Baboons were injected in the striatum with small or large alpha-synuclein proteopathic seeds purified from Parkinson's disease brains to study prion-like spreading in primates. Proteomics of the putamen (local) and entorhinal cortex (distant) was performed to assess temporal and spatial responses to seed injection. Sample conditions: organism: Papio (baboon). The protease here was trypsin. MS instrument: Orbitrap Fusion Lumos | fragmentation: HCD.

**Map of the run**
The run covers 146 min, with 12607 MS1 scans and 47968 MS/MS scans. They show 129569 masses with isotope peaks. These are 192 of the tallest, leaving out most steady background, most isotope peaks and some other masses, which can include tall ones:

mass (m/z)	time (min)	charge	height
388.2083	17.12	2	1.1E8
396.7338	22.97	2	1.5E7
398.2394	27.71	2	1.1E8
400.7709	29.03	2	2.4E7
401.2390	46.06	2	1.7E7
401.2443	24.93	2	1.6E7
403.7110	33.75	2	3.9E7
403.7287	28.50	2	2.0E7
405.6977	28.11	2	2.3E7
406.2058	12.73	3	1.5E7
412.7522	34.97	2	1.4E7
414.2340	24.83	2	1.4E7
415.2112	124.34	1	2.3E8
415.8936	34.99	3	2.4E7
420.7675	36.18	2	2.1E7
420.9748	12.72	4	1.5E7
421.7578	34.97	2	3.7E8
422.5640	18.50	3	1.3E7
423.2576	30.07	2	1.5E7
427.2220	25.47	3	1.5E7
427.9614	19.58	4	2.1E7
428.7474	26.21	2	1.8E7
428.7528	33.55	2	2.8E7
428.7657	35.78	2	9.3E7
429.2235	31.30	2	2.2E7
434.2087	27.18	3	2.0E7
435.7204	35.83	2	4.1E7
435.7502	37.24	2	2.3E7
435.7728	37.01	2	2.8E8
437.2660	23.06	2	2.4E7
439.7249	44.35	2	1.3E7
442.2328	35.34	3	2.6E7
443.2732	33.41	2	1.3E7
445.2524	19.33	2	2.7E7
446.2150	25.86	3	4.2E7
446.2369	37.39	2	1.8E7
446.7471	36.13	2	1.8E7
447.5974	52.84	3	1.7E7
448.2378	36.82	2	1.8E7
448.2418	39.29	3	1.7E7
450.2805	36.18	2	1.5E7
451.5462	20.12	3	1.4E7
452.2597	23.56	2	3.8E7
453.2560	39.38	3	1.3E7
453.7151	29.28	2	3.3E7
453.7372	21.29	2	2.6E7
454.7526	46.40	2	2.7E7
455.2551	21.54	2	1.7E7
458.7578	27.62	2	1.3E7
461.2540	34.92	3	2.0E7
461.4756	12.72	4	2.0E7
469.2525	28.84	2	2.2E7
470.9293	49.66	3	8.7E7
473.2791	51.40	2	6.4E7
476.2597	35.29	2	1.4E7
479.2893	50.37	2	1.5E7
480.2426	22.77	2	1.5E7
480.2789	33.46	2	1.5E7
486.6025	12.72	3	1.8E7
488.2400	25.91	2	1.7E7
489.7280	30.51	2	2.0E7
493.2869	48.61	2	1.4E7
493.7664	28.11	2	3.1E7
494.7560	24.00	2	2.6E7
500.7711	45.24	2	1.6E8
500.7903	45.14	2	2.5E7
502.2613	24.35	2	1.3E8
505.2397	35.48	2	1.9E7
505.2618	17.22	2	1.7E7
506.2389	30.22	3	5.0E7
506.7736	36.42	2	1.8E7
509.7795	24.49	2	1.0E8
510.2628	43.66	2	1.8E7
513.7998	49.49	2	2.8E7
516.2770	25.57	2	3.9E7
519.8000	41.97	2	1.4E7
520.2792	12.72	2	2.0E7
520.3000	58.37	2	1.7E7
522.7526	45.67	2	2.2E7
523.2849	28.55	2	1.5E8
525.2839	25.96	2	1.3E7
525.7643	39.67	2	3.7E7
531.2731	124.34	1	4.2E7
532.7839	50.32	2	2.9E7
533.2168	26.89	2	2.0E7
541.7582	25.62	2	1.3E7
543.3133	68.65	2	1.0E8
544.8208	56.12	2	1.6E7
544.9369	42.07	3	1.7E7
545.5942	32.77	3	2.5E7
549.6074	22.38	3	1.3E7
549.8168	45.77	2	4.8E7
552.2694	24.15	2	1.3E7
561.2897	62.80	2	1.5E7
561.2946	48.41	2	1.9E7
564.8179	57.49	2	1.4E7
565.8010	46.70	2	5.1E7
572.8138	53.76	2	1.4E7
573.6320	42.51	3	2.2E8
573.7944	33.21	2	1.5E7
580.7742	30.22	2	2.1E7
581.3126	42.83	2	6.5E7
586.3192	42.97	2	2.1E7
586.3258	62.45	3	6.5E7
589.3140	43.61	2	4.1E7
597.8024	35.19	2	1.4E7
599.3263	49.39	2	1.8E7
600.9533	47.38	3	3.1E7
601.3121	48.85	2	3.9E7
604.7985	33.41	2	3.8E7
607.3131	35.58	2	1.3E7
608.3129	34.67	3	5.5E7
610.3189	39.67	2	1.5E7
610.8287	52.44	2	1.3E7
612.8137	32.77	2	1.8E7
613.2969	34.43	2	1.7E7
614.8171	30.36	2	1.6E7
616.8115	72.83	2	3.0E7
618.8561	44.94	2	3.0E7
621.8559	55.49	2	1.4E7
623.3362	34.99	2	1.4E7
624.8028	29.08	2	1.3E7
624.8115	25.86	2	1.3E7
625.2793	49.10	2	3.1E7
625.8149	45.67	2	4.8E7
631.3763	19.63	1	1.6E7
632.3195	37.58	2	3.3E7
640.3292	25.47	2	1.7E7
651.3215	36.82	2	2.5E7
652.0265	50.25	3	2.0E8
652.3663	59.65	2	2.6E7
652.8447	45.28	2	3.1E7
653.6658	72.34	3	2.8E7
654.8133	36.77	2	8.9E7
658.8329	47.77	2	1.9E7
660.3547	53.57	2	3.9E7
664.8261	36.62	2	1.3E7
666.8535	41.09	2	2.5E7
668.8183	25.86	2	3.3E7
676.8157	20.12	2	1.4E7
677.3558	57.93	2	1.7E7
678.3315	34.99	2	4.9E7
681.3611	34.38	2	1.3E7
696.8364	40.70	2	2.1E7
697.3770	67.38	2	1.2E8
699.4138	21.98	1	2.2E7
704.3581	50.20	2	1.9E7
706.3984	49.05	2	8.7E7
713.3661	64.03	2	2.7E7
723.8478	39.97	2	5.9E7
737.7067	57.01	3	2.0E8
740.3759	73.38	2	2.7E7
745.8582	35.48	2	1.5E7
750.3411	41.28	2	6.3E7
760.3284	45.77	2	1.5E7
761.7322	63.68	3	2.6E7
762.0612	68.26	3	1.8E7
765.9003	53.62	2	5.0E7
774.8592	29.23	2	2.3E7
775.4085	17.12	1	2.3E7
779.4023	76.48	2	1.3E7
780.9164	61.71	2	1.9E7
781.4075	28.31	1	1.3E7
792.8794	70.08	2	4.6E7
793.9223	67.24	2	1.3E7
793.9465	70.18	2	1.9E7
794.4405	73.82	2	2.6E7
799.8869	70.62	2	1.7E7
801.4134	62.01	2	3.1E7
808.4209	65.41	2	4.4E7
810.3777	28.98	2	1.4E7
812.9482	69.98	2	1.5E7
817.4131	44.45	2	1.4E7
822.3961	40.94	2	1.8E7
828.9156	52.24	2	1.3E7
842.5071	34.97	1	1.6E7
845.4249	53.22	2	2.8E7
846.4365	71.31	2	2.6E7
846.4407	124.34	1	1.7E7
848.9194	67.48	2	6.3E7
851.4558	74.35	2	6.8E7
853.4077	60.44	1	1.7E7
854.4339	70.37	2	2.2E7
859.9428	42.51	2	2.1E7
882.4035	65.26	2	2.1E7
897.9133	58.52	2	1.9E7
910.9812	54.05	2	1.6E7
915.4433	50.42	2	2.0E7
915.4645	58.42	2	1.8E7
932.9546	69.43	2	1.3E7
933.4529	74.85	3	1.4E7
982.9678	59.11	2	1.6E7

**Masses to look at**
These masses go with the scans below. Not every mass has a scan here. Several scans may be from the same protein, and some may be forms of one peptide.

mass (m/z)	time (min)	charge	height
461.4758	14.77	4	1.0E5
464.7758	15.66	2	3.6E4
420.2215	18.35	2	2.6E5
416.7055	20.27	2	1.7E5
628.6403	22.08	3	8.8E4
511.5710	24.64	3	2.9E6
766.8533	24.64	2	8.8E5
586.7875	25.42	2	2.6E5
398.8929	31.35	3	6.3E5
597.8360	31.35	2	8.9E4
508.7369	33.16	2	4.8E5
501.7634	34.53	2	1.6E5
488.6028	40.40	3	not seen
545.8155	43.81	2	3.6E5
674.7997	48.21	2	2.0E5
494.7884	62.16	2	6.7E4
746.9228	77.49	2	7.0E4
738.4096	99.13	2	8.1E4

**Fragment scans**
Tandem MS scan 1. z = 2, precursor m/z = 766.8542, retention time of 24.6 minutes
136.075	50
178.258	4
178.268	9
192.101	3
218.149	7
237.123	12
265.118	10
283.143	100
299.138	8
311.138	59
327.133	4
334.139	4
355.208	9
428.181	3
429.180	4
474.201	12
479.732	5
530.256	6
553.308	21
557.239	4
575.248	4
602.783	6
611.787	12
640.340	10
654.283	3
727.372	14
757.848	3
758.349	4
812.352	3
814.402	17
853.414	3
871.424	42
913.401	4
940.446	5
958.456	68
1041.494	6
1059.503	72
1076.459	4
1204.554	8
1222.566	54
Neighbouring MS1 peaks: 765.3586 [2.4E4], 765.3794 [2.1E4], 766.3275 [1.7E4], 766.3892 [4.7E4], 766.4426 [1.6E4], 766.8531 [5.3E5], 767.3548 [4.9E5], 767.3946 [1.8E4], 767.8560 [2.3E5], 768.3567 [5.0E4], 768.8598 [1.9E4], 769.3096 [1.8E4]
Fragment assignments: 136.075: Imm-Y, 218.149: y2+, 237.123: internal-YT-CO, 265.118: internal-YT, 283.143: a2+, 299.138: internal-YY-CO, 311.138: b2+, 327.133: internal-YY, 355.208: y3+, 428.181: internal-YYT, 474.201: b3+, 479.732: y10++, 530.256: y11++, 553.308: y5+, 557.239: b4-H2O+, 575.248: b4+, 602.783: y12-H2O++, 611.787: y12++, 640.340: y6+, 727.372: y7+, 757.848: p-H2O++, 758.349: p-H2O++ iso1, 814.402: y8+, 853.414: y9-H2O+, 871.424: y9+, 940.446: y10-H2O+, 958.456: y10+, 1041.494: y11-H2O+, 1059.503: y11+, 1204.554: y12-H2O+, 1222.566: y12+
Likeliest peptide: FYYTSGSSSPTHAK
Posterior probability: 99%

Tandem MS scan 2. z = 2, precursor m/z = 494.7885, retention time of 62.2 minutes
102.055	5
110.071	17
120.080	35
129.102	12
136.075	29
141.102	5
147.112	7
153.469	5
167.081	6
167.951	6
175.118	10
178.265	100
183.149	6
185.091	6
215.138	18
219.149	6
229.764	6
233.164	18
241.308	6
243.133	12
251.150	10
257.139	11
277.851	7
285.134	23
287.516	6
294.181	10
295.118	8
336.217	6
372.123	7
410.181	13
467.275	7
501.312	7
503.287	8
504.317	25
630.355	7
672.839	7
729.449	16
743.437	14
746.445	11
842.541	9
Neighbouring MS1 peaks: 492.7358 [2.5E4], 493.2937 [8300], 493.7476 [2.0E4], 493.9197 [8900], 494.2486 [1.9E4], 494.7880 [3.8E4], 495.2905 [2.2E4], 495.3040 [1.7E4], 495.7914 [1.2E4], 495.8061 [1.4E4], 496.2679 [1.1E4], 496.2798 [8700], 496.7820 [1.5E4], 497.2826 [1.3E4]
Fragment assignments: 102.055: a1+, 120.080: Imm-F, 129.102: y1-H2O+, 147.112: y1+, 215.138: a2+, 243.133: b2+, 294.181: y2+, 504.317: y4+, 746.445: y6+
Likeliest peptide: ELLEPLFK
Posterior probability: 55%

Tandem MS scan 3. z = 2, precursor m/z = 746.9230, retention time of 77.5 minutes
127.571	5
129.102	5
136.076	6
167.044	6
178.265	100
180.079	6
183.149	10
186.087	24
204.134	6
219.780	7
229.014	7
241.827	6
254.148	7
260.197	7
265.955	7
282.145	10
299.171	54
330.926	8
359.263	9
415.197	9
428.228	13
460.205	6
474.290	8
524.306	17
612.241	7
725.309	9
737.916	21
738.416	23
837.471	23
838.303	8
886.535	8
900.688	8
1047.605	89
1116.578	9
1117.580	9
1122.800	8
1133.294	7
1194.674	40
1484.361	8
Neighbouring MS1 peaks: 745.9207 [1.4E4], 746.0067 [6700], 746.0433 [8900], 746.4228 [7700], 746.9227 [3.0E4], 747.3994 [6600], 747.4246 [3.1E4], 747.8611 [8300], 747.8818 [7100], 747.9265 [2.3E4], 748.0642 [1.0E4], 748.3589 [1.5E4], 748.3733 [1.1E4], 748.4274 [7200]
Fragment assignments: 129.102: y1-H2O+, 136.076: Imm-Y, 186.087: b2+, 260.197: y2+, 282.145: b3-NH3+, 299.171: b3+, 359.263: y3+, 428.228: b4-H2O+, 474.290: y4+, 524.306: y9++, 737.916: p-H2O++, 738.416: p-H2O++ iso1, 837.471: y7+, 1047.605: y9+, 1116.578: b10-H2O+, 1117.580: b10-H2O+ iso1, 1194.674: y10+
Likeliest peptide: QGIFPITYVDVIK
Posterior probability: 99%

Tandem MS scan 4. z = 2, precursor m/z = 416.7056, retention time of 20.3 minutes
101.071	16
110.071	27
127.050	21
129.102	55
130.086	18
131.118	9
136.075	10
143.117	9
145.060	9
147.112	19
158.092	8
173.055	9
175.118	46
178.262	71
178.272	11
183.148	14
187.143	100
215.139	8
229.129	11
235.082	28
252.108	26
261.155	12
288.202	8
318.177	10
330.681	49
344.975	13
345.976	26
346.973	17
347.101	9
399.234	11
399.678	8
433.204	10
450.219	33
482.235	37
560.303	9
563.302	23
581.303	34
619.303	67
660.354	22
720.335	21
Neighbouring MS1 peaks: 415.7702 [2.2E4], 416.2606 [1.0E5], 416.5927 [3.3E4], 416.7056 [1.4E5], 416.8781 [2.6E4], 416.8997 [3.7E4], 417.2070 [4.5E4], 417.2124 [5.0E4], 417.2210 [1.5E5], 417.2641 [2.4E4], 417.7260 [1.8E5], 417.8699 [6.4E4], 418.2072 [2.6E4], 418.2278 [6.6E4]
Fragment assignments: 129.102: y1-H2O+, 130.086: y1-NH3+, 145.060: a2+, 147.112: y1+, 173.055: b2+, 330.681: y6++, 450.219: y4+, 563.302: y5+, 660.354: y6+
Likeliest peptide: GDPLSSEK
Posterior probability: 99%

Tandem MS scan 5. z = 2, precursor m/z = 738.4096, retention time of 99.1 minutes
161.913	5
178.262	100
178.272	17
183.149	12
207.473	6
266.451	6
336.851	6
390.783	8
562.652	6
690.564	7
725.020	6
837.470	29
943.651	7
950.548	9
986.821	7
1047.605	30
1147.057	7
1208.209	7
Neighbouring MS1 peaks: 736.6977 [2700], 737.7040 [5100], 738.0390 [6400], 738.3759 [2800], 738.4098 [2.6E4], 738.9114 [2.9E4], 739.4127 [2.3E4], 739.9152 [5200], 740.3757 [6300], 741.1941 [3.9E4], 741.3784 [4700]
Fragment assignments: 837.470: y7+, 950.548: y8+, 1047.605: y9+
Likeliest peptide: (pyro)-QGIFPITYVDVIK
Posterior probability: 90%

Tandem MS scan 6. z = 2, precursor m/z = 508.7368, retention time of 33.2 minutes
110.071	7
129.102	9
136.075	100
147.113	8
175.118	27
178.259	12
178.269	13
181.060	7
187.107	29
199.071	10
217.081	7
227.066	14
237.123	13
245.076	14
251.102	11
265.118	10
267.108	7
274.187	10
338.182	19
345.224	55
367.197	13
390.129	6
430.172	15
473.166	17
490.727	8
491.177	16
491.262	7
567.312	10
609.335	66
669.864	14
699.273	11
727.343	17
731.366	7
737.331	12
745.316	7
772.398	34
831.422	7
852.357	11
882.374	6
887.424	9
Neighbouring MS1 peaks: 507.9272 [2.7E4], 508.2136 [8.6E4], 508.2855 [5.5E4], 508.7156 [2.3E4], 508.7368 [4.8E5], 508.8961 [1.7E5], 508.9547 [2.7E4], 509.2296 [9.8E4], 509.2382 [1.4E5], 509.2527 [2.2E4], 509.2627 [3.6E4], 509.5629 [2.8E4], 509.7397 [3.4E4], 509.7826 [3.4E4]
Fragment assignments: 136.075: Imm-Y, 175.118: y1+, 217.081: a2+, 227.066: b2-H2O+, 237.123: internal-YT-CO, 245.076: b2+, 265.118: internal-YT, 274.187: y2+, 345.224: y3+, 390.129: b3-H2O+, 491.177: b4-H2O+, 491.262: y4-NH3+, 609.335: y5+, 772.398: y6+, 887.424: y7+
Likeliest peptide: EDYTYAVR
Posterior probability: 99%

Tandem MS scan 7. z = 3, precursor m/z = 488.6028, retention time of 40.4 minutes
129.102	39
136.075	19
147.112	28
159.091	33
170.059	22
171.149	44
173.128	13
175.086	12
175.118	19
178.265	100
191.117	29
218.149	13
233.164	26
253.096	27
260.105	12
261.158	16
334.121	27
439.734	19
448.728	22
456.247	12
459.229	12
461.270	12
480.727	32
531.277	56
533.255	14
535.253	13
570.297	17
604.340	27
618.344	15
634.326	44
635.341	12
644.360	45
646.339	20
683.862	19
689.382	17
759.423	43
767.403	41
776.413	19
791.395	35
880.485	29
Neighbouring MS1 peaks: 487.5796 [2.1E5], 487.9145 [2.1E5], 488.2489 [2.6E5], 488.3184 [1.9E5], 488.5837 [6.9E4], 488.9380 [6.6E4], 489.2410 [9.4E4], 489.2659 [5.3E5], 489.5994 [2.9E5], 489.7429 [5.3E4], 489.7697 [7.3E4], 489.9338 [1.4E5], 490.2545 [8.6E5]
Fragment assignments: none
Likeliest peptide: unassigned

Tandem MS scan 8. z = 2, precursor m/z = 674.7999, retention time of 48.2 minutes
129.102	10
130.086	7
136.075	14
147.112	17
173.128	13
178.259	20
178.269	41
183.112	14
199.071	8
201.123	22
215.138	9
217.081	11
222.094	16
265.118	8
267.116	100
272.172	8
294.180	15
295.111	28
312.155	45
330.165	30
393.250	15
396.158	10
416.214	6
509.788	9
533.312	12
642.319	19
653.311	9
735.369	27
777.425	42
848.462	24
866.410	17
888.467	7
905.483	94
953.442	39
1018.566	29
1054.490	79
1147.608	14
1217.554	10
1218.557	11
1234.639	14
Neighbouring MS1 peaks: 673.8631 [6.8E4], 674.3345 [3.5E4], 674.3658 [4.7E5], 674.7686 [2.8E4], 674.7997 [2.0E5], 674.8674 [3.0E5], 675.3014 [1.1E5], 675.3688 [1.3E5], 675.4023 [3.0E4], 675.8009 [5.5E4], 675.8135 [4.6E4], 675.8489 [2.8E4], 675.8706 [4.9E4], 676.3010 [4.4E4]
Fragment assignments: 129.102: y1-H2O+, 130.086: y1-NH3+, 136.075: Imm-Y, 147.112: y1+, 267.116: a2+, 295.111: b2+, 396.158: b3+, 533.312: y4+, 735.369: y6+, 866.410: y7+, 953.442: y8+, 1054.490: y9+, 1217.554: y10+, 1218.557: y10+ iso1
Likeliest peptide: MYTSMSDC(cam)LIK
Posterior probability: 99%
Probable second peptide in the scan: ISELGAGNGGVVFK [z=2] - 201.123: b2+, 294.180: y2+, 330.165: b3+, 393.250: y3+, 777.425: y8+, 848.462: y9+, 905.483: y10+, 1018.566: y11+, 1147.608: y12+, 1234.639: y13+

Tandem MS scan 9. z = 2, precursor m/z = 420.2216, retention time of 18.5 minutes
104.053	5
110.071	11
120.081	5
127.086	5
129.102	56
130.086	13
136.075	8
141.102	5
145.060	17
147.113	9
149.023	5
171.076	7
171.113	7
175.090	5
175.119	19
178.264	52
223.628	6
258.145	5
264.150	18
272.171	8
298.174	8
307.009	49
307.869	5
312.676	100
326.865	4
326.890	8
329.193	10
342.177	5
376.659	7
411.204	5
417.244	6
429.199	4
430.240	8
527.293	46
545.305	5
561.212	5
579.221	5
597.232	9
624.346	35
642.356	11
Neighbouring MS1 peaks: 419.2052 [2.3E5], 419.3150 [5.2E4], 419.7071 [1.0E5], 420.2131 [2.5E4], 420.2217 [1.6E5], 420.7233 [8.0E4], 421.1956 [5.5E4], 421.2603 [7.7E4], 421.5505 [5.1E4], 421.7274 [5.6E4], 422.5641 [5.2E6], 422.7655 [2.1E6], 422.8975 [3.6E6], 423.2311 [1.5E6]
Fragment assignments: 145.060: b2+, 175.119: y1+, 264.150: y5++, 312.676: y6++, 329.193: y3+, 430.240: y4+, 527.293: y5+, 624.346: y6+
Likeliest peptide: SGAPPTPGR
Posterior probability: 99%

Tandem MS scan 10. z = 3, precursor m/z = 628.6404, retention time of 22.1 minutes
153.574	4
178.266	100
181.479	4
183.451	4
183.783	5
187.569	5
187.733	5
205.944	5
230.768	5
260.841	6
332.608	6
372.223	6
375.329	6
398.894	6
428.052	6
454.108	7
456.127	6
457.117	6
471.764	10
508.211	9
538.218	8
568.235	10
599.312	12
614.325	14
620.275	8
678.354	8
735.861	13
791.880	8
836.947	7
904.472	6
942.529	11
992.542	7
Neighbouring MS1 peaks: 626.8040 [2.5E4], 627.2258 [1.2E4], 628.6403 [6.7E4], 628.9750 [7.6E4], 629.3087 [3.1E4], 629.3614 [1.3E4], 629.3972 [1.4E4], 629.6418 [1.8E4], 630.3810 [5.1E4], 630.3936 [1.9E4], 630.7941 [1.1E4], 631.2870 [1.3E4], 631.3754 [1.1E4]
Fragment assignments: 599.312: y11++, 614.325: y6+, 678.354: y13++, 735.861: y14++
Likeliest peptide: VGEQDSAPTQEKPTSPGR
Posterior probability: 60%

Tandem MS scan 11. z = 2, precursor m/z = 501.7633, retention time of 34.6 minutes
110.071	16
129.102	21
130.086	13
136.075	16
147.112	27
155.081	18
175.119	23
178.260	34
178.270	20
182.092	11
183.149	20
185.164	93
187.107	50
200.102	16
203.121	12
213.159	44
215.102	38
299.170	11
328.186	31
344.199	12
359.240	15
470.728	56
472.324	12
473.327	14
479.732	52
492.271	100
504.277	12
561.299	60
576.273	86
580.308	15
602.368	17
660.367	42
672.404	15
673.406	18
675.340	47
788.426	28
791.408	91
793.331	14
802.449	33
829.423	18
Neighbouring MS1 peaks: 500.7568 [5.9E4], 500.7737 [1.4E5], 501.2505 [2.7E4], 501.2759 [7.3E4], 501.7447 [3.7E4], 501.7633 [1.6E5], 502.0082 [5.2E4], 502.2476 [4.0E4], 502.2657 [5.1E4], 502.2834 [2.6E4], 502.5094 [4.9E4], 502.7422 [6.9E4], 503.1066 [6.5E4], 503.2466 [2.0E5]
Fragment assignments: 175.119: y1+, 187.107: a2+, 215.102: b2+, 328.186: b3+, 576.273: y6+, 675.340: y7+, 788.426: y8+
Likeliest peptide: DVLVGADSAR
Posterior probability: 90%
Probable second peptide in the scan: VIMVGSGGVGK [z=2] - 147.112: y1+, 213.159: b2+, 344.199: b3+, 504.277: y6+, 561.299: y7+, 660.367: y8+, 791.408: y9+

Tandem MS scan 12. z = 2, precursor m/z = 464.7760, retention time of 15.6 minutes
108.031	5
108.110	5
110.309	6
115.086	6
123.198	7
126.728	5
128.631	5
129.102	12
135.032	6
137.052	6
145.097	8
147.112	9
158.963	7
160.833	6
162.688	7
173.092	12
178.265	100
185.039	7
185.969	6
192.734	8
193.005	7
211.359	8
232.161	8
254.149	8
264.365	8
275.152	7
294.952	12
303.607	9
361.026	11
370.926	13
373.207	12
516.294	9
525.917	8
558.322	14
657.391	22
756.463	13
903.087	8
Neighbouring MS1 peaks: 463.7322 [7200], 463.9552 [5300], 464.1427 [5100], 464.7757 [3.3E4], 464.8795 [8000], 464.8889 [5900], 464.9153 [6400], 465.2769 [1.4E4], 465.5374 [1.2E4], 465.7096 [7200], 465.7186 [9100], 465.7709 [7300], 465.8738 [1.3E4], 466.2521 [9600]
Fragment assignments: 129.102: y1-H2O+, 145.097: a2+, 147.112: y1+, 173.092: b2+, 254.149: b3-H2O+, 373.207: y3+, 558.322: y5+, 657.391: y6+, 756.463: y7+
Likeliest peptide: ATVVGKPEK
Posterior probability: 99%

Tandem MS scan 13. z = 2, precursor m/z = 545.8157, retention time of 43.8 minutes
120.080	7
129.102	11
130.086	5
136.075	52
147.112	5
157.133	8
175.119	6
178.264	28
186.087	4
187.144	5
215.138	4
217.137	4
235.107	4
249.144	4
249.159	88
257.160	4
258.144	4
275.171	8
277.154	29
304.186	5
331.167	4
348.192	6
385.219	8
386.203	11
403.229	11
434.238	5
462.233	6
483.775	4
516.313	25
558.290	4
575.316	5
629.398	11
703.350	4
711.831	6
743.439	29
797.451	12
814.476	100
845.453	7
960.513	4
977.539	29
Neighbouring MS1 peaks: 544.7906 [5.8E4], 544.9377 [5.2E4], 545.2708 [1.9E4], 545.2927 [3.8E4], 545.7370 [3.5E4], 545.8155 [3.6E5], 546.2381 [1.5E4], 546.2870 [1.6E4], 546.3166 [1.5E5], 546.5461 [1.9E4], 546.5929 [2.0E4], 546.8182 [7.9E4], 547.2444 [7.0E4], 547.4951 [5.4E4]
Fragment assignments: 129.102: y1-H2O+, 130.086: y1-NH3+, 136.075: Imm-Y, 147.112: y1+, 186.087: internal-AN, 235.107: internal-YA, 249.159: a2+, 257.160: y2-H2O+, 258.144: y2-NH3+, 275.171: y2+, 277.154: b2+, 348.192: b3+, 385.219: y3-H2O+, 386.203: y3-NH3+, 403.229: y3+, 434.238: a4+, 462.233: b4+, 516.313: y4+, 558.290: b5-NH3+, 575.316: b5+, 629.398: y5+, 743.439: y6+, 797.451: y7-NH3+, 814.476: y7+, 960.513: y8-NH3+, 977.539: y8+
Likeliest peptide: LYANILQQK
Posterior probability: 99%

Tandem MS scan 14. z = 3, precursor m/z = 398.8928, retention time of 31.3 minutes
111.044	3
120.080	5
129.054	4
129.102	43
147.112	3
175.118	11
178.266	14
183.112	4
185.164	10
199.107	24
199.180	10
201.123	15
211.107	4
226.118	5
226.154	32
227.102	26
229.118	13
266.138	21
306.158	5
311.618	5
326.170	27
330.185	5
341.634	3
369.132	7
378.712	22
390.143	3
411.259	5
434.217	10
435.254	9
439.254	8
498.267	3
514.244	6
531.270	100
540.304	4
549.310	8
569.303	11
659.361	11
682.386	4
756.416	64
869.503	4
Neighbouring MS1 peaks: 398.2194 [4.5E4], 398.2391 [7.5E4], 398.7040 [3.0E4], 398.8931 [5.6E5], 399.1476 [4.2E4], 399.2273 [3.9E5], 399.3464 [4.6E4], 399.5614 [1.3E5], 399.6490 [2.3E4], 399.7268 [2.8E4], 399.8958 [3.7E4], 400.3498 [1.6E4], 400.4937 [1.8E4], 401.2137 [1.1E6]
Fragment assignments: 175.118: y1+, 199.107: a2+, 201.123: internal-EV-CO, 211.107: internal-EV-H2O, 226.118: internal-PQ, 226.154: internal-PK, 227.102: b2+, 229.118: internal-EV, 266.138: y4++, 306.158: y2+, 326.170: b3+, 330.185: y5++, 378.712: y6++, 411.259: a4+, 434.217: y3+, 435.254: y7++, 439.254: b4+, 514.244: y4-NH3+, 531.270: y4+, 540.304: y9-H2O++, 549.310: y9++, 659.361: y5+, 756.416: y6+, 869.503: y7+
Likeliest peptide: PEVLPKPQMR
Posterior probability: 99%

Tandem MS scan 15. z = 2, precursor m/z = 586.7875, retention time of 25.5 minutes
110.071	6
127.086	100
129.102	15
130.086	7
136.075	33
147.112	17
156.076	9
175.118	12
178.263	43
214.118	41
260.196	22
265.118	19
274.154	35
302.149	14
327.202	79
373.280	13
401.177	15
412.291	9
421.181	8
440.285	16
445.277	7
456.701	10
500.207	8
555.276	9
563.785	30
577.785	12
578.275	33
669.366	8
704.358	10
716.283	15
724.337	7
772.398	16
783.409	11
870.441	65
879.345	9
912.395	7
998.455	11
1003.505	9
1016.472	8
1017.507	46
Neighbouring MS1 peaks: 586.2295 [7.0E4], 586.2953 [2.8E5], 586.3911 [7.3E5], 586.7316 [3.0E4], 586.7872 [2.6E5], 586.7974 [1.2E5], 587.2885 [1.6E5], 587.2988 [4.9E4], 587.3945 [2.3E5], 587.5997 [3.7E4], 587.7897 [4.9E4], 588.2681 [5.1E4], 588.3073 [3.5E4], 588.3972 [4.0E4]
Relative to scan 6, this peptide measures about 156.10 Da heavier. Recurring here: scan 6's y1+ and y6+. Moved by the same mass: scan 6's b2+ to 401.177 (b3+ here).
Fragment assignments: 136.075: Imm-Y, 175.118: y1+, 401.177: b3+, 577.785: p-H2O++, 578.275: p-NH3++, 772.398: y6+, 998.455: b8+, 1016.472: y8+
Likeliest peptide: REDYTYAVR
Posterior probability: 90%

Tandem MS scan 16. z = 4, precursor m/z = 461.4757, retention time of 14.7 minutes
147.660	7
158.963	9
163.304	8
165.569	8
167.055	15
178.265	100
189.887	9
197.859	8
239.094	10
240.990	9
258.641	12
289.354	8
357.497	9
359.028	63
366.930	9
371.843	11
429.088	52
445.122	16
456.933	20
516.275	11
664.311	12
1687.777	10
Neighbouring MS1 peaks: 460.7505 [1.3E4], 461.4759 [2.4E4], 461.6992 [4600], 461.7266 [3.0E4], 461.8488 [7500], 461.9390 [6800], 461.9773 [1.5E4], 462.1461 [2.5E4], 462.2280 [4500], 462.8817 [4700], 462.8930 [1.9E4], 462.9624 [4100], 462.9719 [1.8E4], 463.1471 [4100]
Fragment assignments: 258.641: y5++, 516.275: y5+, 664.311: b12++
Likeliest peptide: HEEAPGHRPTTNPNASK
Posterior probability: 60%

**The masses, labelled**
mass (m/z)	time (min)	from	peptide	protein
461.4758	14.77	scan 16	HEEAPGHRPTTNPNASK (uncertain)	CSRP1, if the peptide is right
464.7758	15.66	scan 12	ATVVGKPEK	HDHD2
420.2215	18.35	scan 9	SGAPPTPGR	CDIP1
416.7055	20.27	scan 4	GDPLSSEK	GPRIN1
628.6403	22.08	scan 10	VGEQDSAPTQEKPTSPGR (uncertain)	SORBS1, if the peptide is right
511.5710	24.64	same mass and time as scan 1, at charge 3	FYYTSGSSSPTHAK	CLDN11
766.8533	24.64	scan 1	FYYTSGSSSPTHAK	CLDN11
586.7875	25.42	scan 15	REDYTYAVR	NDUFC2
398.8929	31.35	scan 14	PEVLPKPQMR	COX6C
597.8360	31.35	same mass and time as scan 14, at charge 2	PEVLPKPQMR	COX6C
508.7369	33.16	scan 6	EDYTYAVR	NDUFC2
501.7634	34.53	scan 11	DVLVGADSAR	SYNGR2
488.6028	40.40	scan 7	not assigned	-
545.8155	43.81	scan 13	LYANILQQK	AP3D1
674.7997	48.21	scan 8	MYTSMSDC(cam)LIK	SLC25A22
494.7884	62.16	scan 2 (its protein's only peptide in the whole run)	ELLEPLFK (uncertain)	ERLEC1, if the peptide is right (rests on one peptide)
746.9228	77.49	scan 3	QGIFPITYVDVIK	SORBS1
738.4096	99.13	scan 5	(pyro)-QGIFPITYVDVIK	SORBS1

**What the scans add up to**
- Scans 6 and 15: 2 peptides of NADH dehydrogenase [ubiquinone] 1 subunit C2 (NDUFC2, A0A096MW31, Papio anubis). These scans cover residues 77-85 of its 119 residues.